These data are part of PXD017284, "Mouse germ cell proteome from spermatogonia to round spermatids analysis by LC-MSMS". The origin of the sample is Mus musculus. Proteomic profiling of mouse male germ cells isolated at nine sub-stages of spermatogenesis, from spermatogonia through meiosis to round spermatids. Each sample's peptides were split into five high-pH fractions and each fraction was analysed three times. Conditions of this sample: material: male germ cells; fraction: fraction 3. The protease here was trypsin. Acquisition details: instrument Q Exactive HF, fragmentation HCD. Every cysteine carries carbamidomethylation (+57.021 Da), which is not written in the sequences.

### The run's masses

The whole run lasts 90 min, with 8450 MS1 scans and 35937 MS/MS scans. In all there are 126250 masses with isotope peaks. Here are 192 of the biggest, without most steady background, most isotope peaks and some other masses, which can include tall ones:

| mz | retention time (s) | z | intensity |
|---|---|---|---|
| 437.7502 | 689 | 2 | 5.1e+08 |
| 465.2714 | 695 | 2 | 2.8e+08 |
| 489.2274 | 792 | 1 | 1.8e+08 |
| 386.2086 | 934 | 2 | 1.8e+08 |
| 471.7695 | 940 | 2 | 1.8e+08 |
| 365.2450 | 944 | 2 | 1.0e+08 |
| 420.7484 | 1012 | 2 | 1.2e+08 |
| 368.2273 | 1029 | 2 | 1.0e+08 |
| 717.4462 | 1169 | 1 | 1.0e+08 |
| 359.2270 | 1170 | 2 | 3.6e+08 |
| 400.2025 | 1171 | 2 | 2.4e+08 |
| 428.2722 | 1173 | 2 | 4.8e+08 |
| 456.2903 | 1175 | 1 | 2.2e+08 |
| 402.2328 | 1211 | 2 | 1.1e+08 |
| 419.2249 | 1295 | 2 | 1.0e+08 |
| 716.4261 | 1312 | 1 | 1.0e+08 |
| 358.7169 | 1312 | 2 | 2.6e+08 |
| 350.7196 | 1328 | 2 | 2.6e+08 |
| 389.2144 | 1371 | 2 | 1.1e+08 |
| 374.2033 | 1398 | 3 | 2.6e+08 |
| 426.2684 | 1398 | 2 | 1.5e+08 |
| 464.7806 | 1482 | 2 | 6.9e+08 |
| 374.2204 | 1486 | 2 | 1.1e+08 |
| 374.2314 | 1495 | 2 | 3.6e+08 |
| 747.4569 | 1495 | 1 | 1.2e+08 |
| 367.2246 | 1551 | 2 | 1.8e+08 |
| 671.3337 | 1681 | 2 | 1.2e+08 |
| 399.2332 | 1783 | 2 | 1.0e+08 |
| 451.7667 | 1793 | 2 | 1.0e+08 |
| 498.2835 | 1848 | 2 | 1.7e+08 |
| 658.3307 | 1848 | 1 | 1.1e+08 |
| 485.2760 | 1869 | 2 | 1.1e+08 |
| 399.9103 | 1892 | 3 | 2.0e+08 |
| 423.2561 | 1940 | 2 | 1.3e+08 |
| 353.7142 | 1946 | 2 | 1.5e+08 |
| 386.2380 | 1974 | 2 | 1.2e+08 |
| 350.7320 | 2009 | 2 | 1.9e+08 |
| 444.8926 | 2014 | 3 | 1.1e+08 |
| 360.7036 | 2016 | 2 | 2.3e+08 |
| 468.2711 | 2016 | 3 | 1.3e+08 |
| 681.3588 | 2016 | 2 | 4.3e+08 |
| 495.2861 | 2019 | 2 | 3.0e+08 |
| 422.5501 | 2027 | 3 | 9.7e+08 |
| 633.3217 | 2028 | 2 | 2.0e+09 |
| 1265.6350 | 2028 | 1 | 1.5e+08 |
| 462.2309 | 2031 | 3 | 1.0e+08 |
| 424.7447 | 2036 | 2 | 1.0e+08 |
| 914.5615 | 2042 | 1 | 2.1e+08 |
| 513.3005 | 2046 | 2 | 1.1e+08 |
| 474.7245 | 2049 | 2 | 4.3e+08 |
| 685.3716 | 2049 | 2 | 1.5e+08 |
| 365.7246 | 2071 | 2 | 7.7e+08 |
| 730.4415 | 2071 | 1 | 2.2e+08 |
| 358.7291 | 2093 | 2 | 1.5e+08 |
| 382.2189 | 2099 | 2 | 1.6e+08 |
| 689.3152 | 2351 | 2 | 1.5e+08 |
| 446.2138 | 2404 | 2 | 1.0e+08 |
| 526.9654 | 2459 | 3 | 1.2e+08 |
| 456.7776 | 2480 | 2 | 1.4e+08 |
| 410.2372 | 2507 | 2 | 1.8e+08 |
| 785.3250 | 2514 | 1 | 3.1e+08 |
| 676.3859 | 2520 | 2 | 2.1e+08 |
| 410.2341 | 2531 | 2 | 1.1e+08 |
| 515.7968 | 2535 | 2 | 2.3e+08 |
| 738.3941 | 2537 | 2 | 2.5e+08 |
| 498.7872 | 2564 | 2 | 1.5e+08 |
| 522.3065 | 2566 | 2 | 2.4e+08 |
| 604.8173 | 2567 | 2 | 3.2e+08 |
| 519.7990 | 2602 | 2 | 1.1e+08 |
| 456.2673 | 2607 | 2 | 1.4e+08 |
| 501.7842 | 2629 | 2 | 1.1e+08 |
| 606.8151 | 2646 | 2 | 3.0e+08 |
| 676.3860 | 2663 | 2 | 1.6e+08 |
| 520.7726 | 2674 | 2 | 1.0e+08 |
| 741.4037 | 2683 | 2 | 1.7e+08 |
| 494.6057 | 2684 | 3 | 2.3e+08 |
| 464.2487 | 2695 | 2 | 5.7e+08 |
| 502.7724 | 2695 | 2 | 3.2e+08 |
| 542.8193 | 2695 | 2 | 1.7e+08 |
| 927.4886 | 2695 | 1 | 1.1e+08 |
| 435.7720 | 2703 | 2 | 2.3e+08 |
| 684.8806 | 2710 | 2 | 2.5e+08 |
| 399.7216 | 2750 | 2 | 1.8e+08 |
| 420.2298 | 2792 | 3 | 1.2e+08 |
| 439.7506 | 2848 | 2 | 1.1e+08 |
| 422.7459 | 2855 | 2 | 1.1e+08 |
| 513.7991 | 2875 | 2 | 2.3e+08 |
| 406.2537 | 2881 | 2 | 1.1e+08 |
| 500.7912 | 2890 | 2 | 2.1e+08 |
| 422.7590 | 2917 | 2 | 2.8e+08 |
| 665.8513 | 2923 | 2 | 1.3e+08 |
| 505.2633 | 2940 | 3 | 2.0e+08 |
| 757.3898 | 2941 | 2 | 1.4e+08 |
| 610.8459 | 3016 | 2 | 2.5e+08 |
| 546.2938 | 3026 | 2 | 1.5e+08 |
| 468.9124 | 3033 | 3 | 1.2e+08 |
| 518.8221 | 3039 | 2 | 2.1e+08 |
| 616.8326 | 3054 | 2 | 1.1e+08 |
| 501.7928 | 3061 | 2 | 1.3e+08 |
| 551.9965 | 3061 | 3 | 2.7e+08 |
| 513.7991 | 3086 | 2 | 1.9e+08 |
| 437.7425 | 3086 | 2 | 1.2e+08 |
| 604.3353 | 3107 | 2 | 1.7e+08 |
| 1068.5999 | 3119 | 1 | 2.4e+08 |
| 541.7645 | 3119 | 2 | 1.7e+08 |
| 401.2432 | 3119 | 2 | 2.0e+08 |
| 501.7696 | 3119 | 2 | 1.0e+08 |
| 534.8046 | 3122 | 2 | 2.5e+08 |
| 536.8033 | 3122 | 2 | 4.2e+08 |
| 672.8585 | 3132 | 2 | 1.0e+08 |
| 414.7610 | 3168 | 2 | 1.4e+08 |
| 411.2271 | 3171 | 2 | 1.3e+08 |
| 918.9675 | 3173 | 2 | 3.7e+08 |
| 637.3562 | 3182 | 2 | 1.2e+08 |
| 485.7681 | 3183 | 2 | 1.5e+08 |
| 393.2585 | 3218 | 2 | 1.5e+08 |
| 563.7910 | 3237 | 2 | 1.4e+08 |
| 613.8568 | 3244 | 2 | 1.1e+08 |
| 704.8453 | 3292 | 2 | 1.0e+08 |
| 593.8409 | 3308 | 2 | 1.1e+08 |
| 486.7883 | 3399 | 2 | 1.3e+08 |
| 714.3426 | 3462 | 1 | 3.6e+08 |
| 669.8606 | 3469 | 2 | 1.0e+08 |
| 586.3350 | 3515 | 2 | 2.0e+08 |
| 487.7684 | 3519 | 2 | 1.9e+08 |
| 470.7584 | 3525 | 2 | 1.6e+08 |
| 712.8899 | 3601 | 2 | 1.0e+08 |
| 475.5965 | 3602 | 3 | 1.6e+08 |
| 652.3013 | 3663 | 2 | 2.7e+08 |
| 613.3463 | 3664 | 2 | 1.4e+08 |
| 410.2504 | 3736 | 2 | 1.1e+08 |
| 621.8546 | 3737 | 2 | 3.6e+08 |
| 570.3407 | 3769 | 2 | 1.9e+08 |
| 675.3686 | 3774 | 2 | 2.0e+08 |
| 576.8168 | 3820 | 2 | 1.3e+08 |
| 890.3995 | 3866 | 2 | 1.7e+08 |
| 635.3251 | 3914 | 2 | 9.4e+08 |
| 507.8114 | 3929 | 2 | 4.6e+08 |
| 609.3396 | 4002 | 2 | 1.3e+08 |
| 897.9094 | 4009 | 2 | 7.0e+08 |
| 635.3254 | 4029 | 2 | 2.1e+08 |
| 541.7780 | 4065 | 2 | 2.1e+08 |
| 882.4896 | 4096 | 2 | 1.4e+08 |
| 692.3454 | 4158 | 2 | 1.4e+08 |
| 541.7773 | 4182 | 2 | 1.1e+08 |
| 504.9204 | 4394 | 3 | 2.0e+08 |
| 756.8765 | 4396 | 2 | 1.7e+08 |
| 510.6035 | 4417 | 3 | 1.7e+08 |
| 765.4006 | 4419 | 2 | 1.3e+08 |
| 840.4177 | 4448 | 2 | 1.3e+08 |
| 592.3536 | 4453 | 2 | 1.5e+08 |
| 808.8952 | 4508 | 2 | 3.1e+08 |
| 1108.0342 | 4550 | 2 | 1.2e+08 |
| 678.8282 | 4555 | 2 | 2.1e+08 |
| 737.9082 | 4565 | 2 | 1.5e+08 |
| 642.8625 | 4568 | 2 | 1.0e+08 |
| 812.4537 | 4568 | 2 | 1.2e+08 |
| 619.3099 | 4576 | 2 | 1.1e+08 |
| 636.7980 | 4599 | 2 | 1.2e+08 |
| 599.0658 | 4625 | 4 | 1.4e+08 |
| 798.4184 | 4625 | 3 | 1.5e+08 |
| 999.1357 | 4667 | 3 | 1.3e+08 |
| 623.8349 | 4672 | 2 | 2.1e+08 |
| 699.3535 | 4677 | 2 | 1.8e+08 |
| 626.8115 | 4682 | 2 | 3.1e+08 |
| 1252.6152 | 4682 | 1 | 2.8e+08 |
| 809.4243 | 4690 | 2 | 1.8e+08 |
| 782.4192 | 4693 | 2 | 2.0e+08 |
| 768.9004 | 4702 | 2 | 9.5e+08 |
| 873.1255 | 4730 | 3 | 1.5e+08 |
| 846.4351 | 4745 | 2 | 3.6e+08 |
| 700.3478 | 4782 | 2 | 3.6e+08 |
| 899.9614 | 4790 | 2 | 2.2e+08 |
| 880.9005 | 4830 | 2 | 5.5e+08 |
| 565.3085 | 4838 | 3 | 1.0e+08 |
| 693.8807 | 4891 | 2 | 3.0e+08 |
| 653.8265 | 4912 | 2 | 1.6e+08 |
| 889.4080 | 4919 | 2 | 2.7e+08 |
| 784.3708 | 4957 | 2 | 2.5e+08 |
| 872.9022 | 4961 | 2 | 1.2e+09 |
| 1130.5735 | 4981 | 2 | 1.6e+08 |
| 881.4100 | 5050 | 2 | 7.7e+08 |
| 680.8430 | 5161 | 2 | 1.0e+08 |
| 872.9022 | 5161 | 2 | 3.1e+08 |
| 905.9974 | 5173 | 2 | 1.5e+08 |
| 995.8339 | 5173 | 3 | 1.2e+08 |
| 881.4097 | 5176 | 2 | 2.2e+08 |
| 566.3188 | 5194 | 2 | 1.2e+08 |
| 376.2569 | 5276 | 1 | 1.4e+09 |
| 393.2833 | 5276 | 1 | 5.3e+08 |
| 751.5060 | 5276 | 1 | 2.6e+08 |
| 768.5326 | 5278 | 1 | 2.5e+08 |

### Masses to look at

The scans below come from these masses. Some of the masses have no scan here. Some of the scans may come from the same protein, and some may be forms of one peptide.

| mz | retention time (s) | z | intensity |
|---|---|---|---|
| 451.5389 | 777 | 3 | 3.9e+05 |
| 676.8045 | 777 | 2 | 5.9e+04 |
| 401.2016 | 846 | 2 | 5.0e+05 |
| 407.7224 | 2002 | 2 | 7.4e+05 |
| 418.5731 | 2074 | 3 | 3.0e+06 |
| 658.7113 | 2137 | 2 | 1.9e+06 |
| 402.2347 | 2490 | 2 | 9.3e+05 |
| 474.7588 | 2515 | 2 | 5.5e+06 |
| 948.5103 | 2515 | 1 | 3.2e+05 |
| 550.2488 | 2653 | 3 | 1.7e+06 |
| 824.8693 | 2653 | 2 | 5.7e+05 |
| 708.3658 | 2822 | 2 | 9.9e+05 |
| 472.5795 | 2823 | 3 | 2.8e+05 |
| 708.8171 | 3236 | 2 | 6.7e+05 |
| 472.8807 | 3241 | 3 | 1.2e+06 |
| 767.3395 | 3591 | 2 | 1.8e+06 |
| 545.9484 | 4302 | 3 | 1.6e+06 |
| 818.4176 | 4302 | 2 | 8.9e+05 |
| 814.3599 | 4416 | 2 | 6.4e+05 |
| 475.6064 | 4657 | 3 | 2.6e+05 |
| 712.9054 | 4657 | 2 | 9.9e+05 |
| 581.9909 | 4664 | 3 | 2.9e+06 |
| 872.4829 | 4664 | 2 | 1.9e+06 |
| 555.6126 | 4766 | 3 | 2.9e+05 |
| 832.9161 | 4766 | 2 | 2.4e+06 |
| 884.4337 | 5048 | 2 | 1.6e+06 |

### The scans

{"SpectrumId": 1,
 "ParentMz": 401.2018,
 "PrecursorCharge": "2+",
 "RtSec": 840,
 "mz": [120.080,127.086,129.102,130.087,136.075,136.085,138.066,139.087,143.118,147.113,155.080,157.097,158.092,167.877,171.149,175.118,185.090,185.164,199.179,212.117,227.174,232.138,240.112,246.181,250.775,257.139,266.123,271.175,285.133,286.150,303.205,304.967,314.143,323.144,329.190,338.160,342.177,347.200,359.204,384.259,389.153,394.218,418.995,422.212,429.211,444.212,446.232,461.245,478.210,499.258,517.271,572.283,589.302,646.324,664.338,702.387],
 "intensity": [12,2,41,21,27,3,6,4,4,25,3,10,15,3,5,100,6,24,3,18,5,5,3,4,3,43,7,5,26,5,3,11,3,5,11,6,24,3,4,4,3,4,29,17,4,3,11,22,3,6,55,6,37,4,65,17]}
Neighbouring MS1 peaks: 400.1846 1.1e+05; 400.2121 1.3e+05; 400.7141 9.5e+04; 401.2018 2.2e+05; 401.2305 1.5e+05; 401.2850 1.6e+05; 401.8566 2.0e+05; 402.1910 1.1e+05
Possible peptides: {"HFASPSR": "secure, 99%"}
Peak labels: 175.12 = y_1; 664.34 = y_6; 517.27 = y_5; 257.14 = a_2; 285.13 = b_2; 342.18 = y_3-NH3; 158.09 = y_1-NH3; 120.08 = Imm-F; 446.23 = y_4; 157.10 = internal SP-CO; 185.09 = internal SP; 338.16 = b_3-H2O; 499.26 = y_5-H2O; 646.32 = y_6-H2O; 429.21 = y_4-NH3; 359.20 = y_3; 314.14 = b_6(2+)

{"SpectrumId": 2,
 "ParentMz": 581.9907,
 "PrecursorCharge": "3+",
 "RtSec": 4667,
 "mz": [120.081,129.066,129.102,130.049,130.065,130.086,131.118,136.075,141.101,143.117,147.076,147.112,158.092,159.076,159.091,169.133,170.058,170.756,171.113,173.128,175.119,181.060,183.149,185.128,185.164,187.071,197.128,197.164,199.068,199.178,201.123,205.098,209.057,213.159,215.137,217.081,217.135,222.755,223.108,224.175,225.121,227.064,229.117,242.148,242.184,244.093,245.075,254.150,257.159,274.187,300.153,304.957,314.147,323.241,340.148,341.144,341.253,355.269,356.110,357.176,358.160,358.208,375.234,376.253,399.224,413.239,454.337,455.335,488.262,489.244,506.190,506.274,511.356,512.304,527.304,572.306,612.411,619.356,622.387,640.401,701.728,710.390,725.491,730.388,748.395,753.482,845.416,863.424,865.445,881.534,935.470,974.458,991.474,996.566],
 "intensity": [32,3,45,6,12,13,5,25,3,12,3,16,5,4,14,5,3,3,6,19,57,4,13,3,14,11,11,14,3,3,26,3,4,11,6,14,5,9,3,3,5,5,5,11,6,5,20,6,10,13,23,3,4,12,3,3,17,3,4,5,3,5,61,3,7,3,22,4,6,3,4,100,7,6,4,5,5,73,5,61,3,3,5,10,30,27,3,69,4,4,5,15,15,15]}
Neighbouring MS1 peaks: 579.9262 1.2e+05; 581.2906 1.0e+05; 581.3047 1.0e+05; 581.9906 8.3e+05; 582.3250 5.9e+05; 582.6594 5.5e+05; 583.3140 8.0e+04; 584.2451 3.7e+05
Possible peptides: {"KLVLGELQDELMTVR": "secure, 99%"}
Peak labels: 506.27 = y_4; 619.36 = y_5; 863.42 = y_7; 640.40 = b_6; 375.23 = y_3; 175.12 = y_1; 748.40 = y_6; 753.48 = b_7; 201.12 = internal TV; 300.15 = internal LGE; 454.34 = b_4; 245.08 = internal DE; 173.13 = internal TV-CO; 341.25 = b_3; 974.46 = y_8-NH3; 991.47 = y_8; 996.57 = b_9; 217.08 = internal DE-CO; 185.16 = internal LV-CO; 274.19 = y_2; 143.12 = internal LG-CO; 323.24 = b_3-H2O; 242.15 = internal LQ; 213.16 = internal LV; 187.07 = internal GE; 257.16 = y_2-NH3; 730.39 = y_6-H2O; 511.36 = b_5; 399.22 = internal VLGE; 171.11 = internal LG; 242.18 = b_2; 488.26 = y_4-H2O; 357.18 = internal LQD; 244.09 = internal QD; 358.21 = y_3-NH3; 227.06 = internal DE-H2O; 158.09 = y_1-NH3; 622.39 = b_6-H2O; 725.49 = a_7; 159.08 = internal GE-CO; 881.53 = b_8; 413.24 = internal LGEL; 845.42 = y_7-H2O; 489.24 = y_4-NH3; 358.16 = internal DEL; 340.15 = internal DEL-H2O; 224.18 = b_2-H2O

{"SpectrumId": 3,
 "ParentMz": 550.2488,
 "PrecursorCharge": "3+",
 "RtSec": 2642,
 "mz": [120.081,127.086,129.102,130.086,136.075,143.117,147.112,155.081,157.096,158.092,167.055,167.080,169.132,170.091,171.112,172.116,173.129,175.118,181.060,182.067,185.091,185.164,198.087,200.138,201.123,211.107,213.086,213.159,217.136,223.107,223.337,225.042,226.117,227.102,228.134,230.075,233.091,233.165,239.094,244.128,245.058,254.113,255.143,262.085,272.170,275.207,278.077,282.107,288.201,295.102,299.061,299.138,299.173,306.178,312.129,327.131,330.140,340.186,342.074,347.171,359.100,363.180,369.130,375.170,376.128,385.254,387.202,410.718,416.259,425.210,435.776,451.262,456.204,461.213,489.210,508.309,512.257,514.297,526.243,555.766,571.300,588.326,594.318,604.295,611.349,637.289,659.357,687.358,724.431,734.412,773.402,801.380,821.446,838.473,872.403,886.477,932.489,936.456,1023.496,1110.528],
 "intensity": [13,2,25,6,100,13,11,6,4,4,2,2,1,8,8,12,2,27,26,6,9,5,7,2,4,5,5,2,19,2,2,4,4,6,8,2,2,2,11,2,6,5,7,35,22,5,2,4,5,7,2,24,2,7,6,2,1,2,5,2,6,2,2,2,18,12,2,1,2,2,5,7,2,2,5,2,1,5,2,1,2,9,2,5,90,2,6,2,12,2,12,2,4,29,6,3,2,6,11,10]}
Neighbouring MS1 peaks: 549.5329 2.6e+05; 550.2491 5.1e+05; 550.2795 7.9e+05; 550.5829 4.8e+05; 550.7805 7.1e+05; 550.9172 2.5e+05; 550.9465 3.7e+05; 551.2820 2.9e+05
Possible peptides: {"YYDPSSYNAHYLR": "secure, 99%"}
Peak labels: 136.08 = Imm-Y; 175.12 = y_1; 299.14 = a_2; 773.40 = y_6; 1023.50 = y_8; 1110.53 = y_9; 588.33 = y_4; 451.26 = y_3; 659.36 = y_5; 936.46 = y_7; 604.30 = y_10(2+); 288.20 = y_2; 158.09 = y_1-NH3; 387.20 = y_6(2+); 571.30 = y_4-NH3; 327.13 = b_2; 555.77 = y_9(2+); 512.26 = y_8(2+)

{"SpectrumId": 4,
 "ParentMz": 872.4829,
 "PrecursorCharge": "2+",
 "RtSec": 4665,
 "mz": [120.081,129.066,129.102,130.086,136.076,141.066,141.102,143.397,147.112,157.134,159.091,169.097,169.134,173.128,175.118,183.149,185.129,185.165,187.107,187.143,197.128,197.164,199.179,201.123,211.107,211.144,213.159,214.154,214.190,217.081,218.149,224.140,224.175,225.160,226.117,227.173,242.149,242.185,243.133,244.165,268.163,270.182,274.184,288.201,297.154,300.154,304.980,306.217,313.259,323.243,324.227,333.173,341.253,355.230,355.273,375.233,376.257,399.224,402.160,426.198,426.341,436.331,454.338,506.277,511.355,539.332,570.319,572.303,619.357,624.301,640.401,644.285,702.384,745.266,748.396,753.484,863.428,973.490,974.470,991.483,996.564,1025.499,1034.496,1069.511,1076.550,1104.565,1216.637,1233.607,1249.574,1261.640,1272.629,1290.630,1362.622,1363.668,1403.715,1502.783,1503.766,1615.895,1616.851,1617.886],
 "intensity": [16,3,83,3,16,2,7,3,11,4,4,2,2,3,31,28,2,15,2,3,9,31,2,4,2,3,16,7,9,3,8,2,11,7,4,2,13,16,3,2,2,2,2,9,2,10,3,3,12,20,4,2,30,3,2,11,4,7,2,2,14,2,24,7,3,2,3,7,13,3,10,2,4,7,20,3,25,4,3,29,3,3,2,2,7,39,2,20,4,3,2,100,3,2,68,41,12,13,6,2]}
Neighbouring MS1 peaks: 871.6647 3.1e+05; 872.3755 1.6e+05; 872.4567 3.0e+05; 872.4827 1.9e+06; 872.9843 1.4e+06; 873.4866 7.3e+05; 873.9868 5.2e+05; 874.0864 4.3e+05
The same neutral mass as scan 2, in a different charge state and at about the same time. The peaks in common include that scan's y_1, y_2, y_3, y_4, y_5, y_6, y_7 and y_8.
Possible peptides: {"KLVLGELQDELMTVR": "secure, 99%"}
Peak labels: 1290.63 = y_11; 1403.72 = y_12; 1502.78 = y_13; 1104.57 = y_9; 175.12 = y_1; 341.25 = b_3; 991.48 = y_8; 863.43 = y_7; 454.34 = b_4; 748.40 = y_6; 1233.61 = y_10; 323.24 = b_3-H2O; 242.19 = b_2; 213.16 = internal LV; 185.17 = internal LV-CO; 426.34 = a_4; 619.36 = y_5; 242.15 = internal LQ; 313.26 = a_3; 224.18 = b_2-H2O; 375.23 = y_3; 300.15 = internal LGE; 640.40 = b_6; 214.19 = a_2; 506.28 = y_4; 214.15 = internal LQ-CO; 225.16 = b_2-NH3; 399.22 = internal VLGE; 324.23 = b_3-NH3; 201.12 = internal TV; 173.13 = internal TV-CO; 753.48 = b_7; 996.56 = b_9; 511.36 = b_5; 243.13 = internal EL; 1272.63 = y_11-H2O; 274.18 = y_2; 270.18 = internal VLG; 436.33 = b_4-H2O

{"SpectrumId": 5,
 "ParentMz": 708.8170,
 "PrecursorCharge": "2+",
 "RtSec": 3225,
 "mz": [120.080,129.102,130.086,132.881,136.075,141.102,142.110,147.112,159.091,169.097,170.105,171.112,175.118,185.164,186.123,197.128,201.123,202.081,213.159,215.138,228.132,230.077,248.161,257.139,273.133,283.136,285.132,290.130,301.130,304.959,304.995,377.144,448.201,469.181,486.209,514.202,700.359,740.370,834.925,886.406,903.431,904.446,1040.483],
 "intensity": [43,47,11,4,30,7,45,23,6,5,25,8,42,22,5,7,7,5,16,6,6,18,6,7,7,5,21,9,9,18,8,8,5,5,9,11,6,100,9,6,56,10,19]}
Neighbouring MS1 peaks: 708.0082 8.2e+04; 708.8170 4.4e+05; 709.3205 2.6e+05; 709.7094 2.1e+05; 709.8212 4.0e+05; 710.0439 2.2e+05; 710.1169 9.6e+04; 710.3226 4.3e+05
Possible peptides: {"NDFHYPSYFAR": "secure, 99%"}
Peak labels: 740.37 = y_6; 903.43 = y_7; 120.08 = Imm-F; 175.12 = y_1; 136.08 = Imm-Y; 285.13 = internal FH; 1040.48 = y_8; 230.08 = b_2; 514.20 = b_4; 301.13 = internal HY; 486.21 = a_4; 377.14 = b_3; 257.14 = internal FH-CO; 273.13 = internal HY-CO; 886.41 = y_7-NH3; 202.08 = a_2

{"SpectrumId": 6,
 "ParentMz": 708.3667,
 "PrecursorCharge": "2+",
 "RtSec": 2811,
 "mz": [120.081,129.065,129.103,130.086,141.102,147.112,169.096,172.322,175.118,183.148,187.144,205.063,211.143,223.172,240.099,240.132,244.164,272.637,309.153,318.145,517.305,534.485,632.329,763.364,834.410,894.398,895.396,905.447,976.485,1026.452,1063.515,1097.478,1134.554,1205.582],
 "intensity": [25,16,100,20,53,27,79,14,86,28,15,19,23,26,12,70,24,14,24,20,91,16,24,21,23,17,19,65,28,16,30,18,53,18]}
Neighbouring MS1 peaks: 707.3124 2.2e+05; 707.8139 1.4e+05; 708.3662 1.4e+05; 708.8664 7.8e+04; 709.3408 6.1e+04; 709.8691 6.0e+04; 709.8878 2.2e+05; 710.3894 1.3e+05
Possible peptides: {"IPAASAAAMN(deam)LASAR": "secure, 99%"}
Peak labels: 517.31 = y_5; 175.12 = y_1; 169.10 = internal PA; 240.13 = internal PAA; 905.45 = y_9; 141.10 = internal PA-CO; 1134.55 = y_12; 1063.52 = y_11; 183.15 = a_2; 976.49 = y_10; 632.33 = y_6; 834.41 = y_8; 211.14 = b_2; 1205.58 = y_13

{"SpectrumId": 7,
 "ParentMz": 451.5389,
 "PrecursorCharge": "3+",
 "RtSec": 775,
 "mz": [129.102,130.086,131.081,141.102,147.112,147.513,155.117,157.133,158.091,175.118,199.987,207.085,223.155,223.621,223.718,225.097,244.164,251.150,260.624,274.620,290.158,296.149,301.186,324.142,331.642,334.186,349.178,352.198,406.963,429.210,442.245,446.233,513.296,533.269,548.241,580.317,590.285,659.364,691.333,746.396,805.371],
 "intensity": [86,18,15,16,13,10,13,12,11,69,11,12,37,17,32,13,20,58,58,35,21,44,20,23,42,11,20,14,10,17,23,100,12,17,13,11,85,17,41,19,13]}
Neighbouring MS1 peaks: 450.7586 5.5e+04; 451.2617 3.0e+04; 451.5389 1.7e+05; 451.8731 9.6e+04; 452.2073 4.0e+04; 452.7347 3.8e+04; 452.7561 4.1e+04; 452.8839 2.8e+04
Possible peptides: {"HWSHNTGSPSSR": "secure, 99%"}
Peak labels: 446.23 = y_4; 590.29 = y_6; 175.12 = y_1; 296.15 = a_2; 331.64 = b_5(2+); 691.33 = y_7; 274.62 = b_4(2+); 324.14 = b_2; 349.18 = y_3; 429.21 = y_4-NH3; 223.62 = y_4(2+); 533.27 = y_5; 805.37 = y_8; 225.10 = internal SH; 548.24 = b_4; 207.09 = internal SH-H2O; 158.09 = y_1-NH3

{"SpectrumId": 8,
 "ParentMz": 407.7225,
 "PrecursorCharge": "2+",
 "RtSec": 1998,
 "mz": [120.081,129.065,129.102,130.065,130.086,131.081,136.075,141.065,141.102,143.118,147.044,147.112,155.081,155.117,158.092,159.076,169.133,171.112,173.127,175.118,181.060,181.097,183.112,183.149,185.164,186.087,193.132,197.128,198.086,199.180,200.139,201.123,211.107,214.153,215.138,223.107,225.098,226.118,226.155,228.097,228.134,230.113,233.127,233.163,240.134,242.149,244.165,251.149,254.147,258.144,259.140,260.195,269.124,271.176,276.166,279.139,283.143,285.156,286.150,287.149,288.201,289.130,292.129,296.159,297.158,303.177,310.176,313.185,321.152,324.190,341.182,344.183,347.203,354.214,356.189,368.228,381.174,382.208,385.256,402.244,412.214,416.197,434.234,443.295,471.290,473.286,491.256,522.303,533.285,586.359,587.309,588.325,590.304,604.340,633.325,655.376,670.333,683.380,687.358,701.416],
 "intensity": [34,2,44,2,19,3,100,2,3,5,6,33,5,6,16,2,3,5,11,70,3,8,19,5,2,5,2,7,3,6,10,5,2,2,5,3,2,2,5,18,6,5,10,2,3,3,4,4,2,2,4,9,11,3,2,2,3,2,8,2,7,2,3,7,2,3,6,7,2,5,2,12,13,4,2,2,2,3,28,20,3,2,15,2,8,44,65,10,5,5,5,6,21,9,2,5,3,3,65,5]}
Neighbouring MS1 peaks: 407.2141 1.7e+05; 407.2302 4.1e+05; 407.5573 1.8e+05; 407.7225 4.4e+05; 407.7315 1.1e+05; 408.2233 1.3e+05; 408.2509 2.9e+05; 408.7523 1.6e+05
Possible peptides: {"(pyro)-QVLGSATR": "secure, 99%"}
Peak labels: 175.12 = y_1; 491.26 = y_5; 183.11 = a_2; 158.09 = y_1-NH3; 434.23 = y_4; 347.20 = y_3; 604.34 = y_6; 587.31 = y_6-NH3; 324.19 = b_3; 259.14 = y_2-NH3; 240.13 = internal LGS-H2O; 258.14 = internal LGS; 276.17 = y_2; 211.11 = b_2

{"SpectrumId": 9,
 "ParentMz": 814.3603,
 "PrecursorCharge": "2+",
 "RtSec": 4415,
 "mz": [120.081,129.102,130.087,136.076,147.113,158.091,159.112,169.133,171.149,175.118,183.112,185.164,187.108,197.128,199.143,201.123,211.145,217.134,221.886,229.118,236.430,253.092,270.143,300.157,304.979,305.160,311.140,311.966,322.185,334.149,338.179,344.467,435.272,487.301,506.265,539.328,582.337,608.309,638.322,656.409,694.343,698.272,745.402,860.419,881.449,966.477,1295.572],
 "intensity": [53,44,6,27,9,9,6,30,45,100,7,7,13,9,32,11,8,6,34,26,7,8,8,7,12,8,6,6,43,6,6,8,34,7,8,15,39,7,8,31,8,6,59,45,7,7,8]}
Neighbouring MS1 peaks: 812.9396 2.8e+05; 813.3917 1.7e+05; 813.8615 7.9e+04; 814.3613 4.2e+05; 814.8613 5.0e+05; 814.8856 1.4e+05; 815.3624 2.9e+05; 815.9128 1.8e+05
Possible peptides: unassigned

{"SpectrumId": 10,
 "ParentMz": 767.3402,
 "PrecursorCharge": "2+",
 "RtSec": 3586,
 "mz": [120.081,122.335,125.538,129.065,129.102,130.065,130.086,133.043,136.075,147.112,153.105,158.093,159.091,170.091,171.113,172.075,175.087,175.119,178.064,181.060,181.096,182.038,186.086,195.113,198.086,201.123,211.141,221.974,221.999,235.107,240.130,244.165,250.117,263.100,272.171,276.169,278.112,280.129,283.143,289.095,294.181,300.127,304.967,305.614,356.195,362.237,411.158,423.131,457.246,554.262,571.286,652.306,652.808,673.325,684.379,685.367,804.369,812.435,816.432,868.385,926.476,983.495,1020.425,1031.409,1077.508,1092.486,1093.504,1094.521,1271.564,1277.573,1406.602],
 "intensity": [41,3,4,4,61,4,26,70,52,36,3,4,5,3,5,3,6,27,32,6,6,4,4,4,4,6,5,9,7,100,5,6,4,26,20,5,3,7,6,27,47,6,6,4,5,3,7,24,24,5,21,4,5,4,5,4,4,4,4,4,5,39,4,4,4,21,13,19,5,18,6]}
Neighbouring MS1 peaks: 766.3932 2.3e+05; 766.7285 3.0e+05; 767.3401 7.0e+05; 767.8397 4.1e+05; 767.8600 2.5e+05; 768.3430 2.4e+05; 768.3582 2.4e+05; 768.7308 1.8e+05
Possible peptides: {"DFCQGNQLNYFK": "secure, 99%"}
Peak labels: 235.11 = a_2; 133.04 = Imm-C(cam); 129.10 = y_1-H2O; 136.08 = Imm-Y; 294.18 = y_2; 120.08 = Imm-F; 983.50 = y_8; 147.11 = y_1; 289.10 = internal CQ; 263.10 = b_2; 130.09 = y_1-NH3; 423.13 = b_3; 457.25 = y_3; 571.29 = y_4; 1094.52 = y_9-NH3; 300.13 = internal QGN; 554.26 = y_4-NH3; 276.17 = y_2-H2O; 356.20 = internal NQL; 684.38 = y_5; 1271.56 = y_10; 926.48 = y_7; 250.12 = internal NY-CO; 186.09 = internal QG; 812.44 = y_6; 158.09 = internal QG-CO; 278.11 = internal NY

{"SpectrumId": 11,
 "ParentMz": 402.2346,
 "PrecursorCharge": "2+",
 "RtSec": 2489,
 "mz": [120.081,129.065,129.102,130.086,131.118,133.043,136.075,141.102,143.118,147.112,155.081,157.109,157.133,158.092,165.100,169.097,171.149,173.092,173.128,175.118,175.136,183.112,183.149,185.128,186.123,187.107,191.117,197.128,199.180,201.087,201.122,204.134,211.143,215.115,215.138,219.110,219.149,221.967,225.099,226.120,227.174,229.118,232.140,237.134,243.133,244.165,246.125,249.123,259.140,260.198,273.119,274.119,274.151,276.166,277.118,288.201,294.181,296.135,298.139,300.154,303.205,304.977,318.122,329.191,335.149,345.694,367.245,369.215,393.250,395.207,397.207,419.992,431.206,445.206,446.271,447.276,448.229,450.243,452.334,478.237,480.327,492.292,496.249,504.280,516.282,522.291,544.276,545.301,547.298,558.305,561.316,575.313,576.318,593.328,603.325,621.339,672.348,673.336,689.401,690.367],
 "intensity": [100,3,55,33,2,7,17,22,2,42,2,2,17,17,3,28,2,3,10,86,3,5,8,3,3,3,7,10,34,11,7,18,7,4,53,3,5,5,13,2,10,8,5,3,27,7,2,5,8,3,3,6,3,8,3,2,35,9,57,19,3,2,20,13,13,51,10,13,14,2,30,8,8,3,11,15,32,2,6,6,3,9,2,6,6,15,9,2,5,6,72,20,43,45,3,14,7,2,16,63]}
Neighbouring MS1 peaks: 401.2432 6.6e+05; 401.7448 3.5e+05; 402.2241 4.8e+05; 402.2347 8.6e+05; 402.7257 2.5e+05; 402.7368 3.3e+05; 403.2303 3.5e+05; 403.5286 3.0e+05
Possible peptides: {"LPAEVFK": "secure, 99%"}
Peak labels: 120.08 = Imm-F; 298.14 = internal PAE; 129.10 = y_1-H2O; 345.69 = y_6(2+); 593.33 = y_5; 147.11 = y_1; 294.18 = y_2; 130.09 = y_1-NH3; 397.21 = internal PAEV; 575.31 = y_5-H2O; 300.15 = internal AEV; 522.29 = y_4; 393.25 = y_3; 544.28 = internal PAEVF; 183.15 = a_2; 211.14 = b_2; 504.28 = y_4-H2O

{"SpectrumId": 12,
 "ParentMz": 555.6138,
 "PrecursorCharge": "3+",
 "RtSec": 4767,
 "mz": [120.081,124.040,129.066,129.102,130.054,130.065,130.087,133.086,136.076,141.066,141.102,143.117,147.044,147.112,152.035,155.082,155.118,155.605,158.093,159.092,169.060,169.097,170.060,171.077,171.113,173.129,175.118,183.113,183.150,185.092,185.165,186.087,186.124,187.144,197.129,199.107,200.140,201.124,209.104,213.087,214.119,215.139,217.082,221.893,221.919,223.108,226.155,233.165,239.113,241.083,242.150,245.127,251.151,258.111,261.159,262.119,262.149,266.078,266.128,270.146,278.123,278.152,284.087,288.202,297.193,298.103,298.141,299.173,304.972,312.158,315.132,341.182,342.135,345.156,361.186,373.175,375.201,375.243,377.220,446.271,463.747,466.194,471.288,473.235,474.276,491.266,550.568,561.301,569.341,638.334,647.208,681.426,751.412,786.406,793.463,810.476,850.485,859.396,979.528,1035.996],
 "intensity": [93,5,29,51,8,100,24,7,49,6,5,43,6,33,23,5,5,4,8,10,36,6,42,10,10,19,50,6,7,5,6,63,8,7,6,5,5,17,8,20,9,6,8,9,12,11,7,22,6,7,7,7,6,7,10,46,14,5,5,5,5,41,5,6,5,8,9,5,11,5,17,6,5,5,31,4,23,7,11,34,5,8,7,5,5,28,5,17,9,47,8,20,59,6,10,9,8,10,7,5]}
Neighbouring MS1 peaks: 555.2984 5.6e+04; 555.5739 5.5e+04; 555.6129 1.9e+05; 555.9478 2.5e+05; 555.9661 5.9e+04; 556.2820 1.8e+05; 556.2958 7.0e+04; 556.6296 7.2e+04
Possible peptides: {"GQDSLGQEVLFNVMK": "secure, 99%"}
Peak labels: 120.08 = Imm-F; 186.09 = b_2; 751.41 = y_6; 129.10 = y_1-H2O; 638.33 = y_5; 278.15 = y_2; 169.06 = b_2-NH3; 147.11 = y_1; 361.19 = internal FNV; 491.27 = y_4; 130.09 = y_1-NH3; 375.20 = internal LFN; 315.13 = internal GQE; 377.22 = y_3; 850.49 = y_7; 158.09 = a_2; 979.53 = y_8; 299.17 = internal LGQ; 284.09 = b_3-NH3; 345.16 = internal NVM

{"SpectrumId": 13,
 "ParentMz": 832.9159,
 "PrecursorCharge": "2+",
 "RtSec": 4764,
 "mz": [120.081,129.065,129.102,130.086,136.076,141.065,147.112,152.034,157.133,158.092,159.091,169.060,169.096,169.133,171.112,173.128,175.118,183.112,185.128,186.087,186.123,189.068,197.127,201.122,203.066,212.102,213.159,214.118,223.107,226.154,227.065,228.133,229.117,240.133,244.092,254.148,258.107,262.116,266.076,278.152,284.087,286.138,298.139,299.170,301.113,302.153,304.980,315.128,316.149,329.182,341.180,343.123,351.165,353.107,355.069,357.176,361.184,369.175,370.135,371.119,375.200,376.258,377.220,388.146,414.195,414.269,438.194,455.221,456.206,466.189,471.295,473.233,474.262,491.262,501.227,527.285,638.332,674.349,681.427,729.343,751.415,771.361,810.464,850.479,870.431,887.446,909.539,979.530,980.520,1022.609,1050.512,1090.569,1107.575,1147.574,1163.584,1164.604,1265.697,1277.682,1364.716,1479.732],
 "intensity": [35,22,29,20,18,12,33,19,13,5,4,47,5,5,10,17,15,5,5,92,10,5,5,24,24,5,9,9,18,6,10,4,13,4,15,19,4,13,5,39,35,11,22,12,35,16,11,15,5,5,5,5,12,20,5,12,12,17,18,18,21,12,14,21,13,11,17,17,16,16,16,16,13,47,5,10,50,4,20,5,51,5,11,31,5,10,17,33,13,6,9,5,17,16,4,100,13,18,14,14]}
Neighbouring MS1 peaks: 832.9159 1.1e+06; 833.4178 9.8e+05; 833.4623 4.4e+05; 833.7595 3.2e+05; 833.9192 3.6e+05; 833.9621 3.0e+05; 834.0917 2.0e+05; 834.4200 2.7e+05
Same neutral mass as scan 12, in a different charge state and at about the same time. The peaks in common include that scan's y_1, y_2, y_3, y_4, y_5, y_6, y_7 and y_8.
Possible peptides: {"GQDSLGQEVLFNVMK": "secure, 99%"}
Peak labels: 1164.60 = y_10; 186.09 = b_2; 751.42 = y_6; 638.33 = y_5; 491.26 = y_4; 169.06 = b_2-NH3; 278.15 = y_2; 284.09 = b_3-NH3; 301.11 = b_3; 120.08 = Imm-F; 147.11 = y_1; 979.53 = y_8; 850.48 = y_7; 129.10 = y_1-H2O; 203.07 = internal DS; 201.12 = internal SL; 298.14 = internal DSL-H2O; 388.15 = b_4; 375.20 = internal LFN; 130.09 = y_1-NH3; 371.12 = b_4-NH3; 1277.68 = y_11; 370.14 = b_4-H2O; 173.13 = internal SL-CO; 1107.58 = y_9; 473.23 = a_5; 1147.57 = y_10-NH3; 244.09 = internal QD; 315.13 = internal GQE; 377.22 = y_3; 1479.73 = y_13; 1364.72 = y_12; 414.20 = internal GQEV; 229.12 = internal EV; 262.12 = internal FN; 299.17 = internal LGQ; 361.18 = internal FNV; 357.18 = internal QEV; 171.11 = internal LG; 186.12 = internal NV-CO; 214.12 = internal NV; 213.16 = internal VL; 158.09 = a_2; 501.23 = b_5; 183.11 = internal SL-H2O; 316.15 = internal DSL; 674.35 = y_12-NH3(2+); 258.11 = internal QE

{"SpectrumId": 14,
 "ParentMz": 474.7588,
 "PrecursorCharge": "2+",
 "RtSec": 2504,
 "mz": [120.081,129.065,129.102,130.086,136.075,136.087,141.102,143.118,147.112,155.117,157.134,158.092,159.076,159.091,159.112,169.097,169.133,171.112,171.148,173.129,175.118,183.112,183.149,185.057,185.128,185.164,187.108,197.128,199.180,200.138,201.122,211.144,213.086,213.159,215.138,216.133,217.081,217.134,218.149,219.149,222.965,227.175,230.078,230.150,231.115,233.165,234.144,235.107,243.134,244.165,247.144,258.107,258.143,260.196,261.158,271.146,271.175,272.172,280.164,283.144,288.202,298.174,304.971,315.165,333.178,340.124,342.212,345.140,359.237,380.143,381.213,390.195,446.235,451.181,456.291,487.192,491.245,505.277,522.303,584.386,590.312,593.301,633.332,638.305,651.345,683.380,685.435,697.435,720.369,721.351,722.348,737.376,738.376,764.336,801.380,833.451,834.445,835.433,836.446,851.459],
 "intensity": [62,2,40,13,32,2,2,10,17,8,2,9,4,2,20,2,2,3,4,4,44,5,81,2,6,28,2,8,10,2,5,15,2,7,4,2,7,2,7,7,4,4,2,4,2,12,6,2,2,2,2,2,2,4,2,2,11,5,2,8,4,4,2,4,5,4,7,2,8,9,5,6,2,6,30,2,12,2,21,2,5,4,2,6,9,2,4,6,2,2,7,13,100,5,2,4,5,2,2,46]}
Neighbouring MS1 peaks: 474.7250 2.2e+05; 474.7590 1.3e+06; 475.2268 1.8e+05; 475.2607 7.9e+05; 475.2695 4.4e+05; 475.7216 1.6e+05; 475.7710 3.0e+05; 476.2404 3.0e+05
Possible peptides: {"PLSEYALR": "secure, 99%"}
Peak labels: 738.38 = y_6; 183.15 = a_2; 851.46 = y_7; 175.12 = y_1; 136.08 = Imm-Y; 522.30 = y_4; 211.14 = b_2; 271.18 = y_2-NH3; 651.35 = y_5; 158.09 = y_1-NH3; 380.14 = internal SEY; 359.24 = y_3; 217.08 = internal SE; 342.21 = y_3-NH3; 185.13 = internal AL; 451.18 = internal SEYA; 183.11 = internal LS-H2O; 201.12 = internal LS; 288.20 = y_2; 833.45 = y_7-H2O; 173.13 = internal LS-CO; 298.17 = b_3; 157.13 = internal AL-CO; 720.37 = y_6-H2O; 235.11 = internal YA; 505.28 = y_4-NH3; 280.16 = b_3-H2O; 633.33 = y_5-H2O; 721.35 = y_6-NH3

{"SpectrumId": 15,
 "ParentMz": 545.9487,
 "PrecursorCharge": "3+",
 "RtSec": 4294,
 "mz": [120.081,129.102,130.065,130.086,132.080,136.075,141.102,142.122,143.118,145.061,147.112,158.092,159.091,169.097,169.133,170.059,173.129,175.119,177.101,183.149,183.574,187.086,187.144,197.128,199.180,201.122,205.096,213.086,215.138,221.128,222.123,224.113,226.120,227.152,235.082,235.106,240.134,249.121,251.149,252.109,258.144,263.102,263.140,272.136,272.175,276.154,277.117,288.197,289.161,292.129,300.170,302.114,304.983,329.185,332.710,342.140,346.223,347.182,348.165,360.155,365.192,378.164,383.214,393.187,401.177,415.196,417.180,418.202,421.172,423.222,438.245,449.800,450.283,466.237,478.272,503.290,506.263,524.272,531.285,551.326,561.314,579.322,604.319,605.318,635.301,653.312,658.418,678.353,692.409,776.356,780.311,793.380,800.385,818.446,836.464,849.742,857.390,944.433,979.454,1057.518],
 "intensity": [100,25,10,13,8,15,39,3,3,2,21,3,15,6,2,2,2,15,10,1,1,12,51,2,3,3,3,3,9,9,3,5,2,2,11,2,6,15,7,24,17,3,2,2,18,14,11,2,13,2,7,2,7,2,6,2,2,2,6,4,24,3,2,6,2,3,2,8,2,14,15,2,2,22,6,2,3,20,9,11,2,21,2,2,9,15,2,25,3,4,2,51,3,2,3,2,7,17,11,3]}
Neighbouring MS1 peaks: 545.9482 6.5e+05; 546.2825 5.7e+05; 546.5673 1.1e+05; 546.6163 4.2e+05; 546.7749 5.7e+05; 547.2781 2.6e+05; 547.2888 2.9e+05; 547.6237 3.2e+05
Possible peptides: {"TLNHLISGFETFEK": "secure, 99%"}
Peak labels: 120.08 = Imm-F; 187.14 = a_2; 129.10 = y_1-H2O; 252.11 = internal NH; 365.19 = internal LNH; 466.24 = b_4; 579.32 = b_5; 147.11 = y_1; 524.27 = y_4; 258.14 = y_2-H2O; 944.43 = y_8; 438.25 = a_4; 249.12 = internal TF; 653.31 = y_5; 423.22 = y_3; 276.15 = y_2; 130.09 = y_1-NH3; 277.12 = internal FE; 551.33 = a_5; 177.10 = internal GF-CO; 635.30 = y_5-H2O; 215.14 = b_2; 221.13 = internal TF-CO; 857.39 = y_7; 251.15 = internal HL; 478.27 = internal LNHL; 224.11 = internal NH-CO; 360.16 = internal FET-H2O; 1057.52 = y_9; 205.10 = internal GF; 692.41 = b_6; 378.16 = internal FET; 506.26 = y_4-H2O; 836.46 = b_8; 201.12 = internal IS; 800.39 = y_6; 145.06 = internal SG; 561.31 = b_5-H2O; 818.45 = b_8-H2O; 329.19 = b_3; 173.13 = internal IS-CO; 197.13 = b_2-H2O; 292.13 = internal SGF; 421.17 = internal SGFE
Probably mixed in: LWDFIENR, charge 2, m/z 546.77; its peaks: 175.12 = y_1; 289.16 = y_2; 300.17 = b_2; 415.20 = b_3; 418.20 = y_3; 531.29 = y_4; 678.35 = y_5; 793.38 = y_6; 979.45 = y_7

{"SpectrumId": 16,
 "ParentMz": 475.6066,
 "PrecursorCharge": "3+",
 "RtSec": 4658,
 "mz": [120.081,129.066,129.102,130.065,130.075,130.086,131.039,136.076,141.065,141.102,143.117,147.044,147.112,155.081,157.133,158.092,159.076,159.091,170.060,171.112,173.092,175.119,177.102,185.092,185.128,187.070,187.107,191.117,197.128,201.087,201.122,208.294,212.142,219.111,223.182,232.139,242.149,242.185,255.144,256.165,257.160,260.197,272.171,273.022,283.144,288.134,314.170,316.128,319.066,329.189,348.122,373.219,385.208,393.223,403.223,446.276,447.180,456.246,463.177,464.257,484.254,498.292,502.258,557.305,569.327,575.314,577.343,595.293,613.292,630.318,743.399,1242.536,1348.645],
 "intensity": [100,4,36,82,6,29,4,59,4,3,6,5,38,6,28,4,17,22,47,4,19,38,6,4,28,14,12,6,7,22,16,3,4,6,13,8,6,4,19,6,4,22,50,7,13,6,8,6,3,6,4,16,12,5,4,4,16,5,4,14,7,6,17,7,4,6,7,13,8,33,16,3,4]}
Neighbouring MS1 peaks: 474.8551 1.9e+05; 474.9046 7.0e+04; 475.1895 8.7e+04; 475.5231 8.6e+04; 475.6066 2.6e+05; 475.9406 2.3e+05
Possible peptides: {"AELALALLQETPR": "secure, 99%"}
Peak labels: 272.17 = y_2; 175.12 = y_1; 630.32 = y_5; 201.09 = b_2; 173.09 = a_2; 255.14 = y_2-NH3; 502.26 = y_4; 743.40 = y_6; 373.22 = y_3; 385.21 = b_4; 613.29 = y_5-NH3; 314.17 = b_3; 484.25 = y_4-H2O; 256.17 = internal ALA; 498.29 = b_5; 569.33 = b_6; 158.09 = y_1-NH3

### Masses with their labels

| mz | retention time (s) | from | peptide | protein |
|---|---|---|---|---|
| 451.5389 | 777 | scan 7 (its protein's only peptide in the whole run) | HWSHNTGSPSSR | Adam6a (rests on one peptide) |
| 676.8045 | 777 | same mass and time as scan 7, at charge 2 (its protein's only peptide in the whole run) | HWSHNTGSPSSR | Adam6a (rests on one peptide) |
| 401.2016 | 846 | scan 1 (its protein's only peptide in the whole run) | HFASPSR | Gtf3a (rests on one peptide) |
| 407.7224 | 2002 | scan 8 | (pyro)-QVLGSATR | Uap1 |
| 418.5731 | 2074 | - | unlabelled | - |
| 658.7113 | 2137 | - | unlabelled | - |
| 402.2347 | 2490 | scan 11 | LPAEVFK | Pnkp |
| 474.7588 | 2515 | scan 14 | PLSEYALR | Mrps33 |
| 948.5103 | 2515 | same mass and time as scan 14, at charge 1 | PLSEYALR | Mrps33 |
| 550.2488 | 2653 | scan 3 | YYDPSSYNAHYLR | Gal3st1 |
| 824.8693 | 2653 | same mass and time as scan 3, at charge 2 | YYDPSSYNAHYLR | Gal3st1 |
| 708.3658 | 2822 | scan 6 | IPAASAAAMN(deam)LASAR | Srrm2 |
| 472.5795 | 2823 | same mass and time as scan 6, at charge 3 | IPAASAAAMN(deam)LASAR | Srrm2 |
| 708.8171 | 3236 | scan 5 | NDFHYPSYFAR | Gal3st1 |
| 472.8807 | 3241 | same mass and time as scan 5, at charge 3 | NDFHYPSYFAR | Gal3st1 |
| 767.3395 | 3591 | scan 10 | DFCQGNQLNYFK | Dicer1 |
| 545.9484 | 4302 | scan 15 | TLNHLISGFETFEK | Dicer1 |
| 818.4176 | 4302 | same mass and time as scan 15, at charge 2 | TLNHLISGFETFEK | Dicer1 |
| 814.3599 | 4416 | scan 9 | unlabelled | - |
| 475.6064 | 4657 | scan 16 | AELALALLQETPR | Rnf31 |
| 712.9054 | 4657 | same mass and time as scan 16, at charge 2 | AELALALLQETPR | Rnf31 |
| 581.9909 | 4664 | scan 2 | KLVLGELQDELMTVR | Evi5l |
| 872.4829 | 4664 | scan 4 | KLVLGELQDELMTVR | Evi5l |
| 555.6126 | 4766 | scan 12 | GQDSLGQEVLFNVMK | Evi5l |
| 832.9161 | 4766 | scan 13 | GQDSLGQEVLFNVMK | Evi5l |
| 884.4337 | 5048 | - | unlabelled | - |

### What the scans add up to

- Scans 2, 4, 12 and 13: 2 peptides of Ecotropic viral integration site 5 like (Evi5l, H3BKQ3). These scans cover residues 170-184 and 563-577 of its 808 residues.
- Scans 3 and 5: 2 peptides of Galactosylceramide sulfotransferase (Gal3st1, Q9JHE4). These scans cover residues 113-123 and 203-215 of its 423 residues.
- Scans 10 and 15: 2 peptides of Endoribonuclease Dicer (Dicer1, Q8R418). These scans cover residues 1195-1206 and 1652-1665 of its 1916 residues.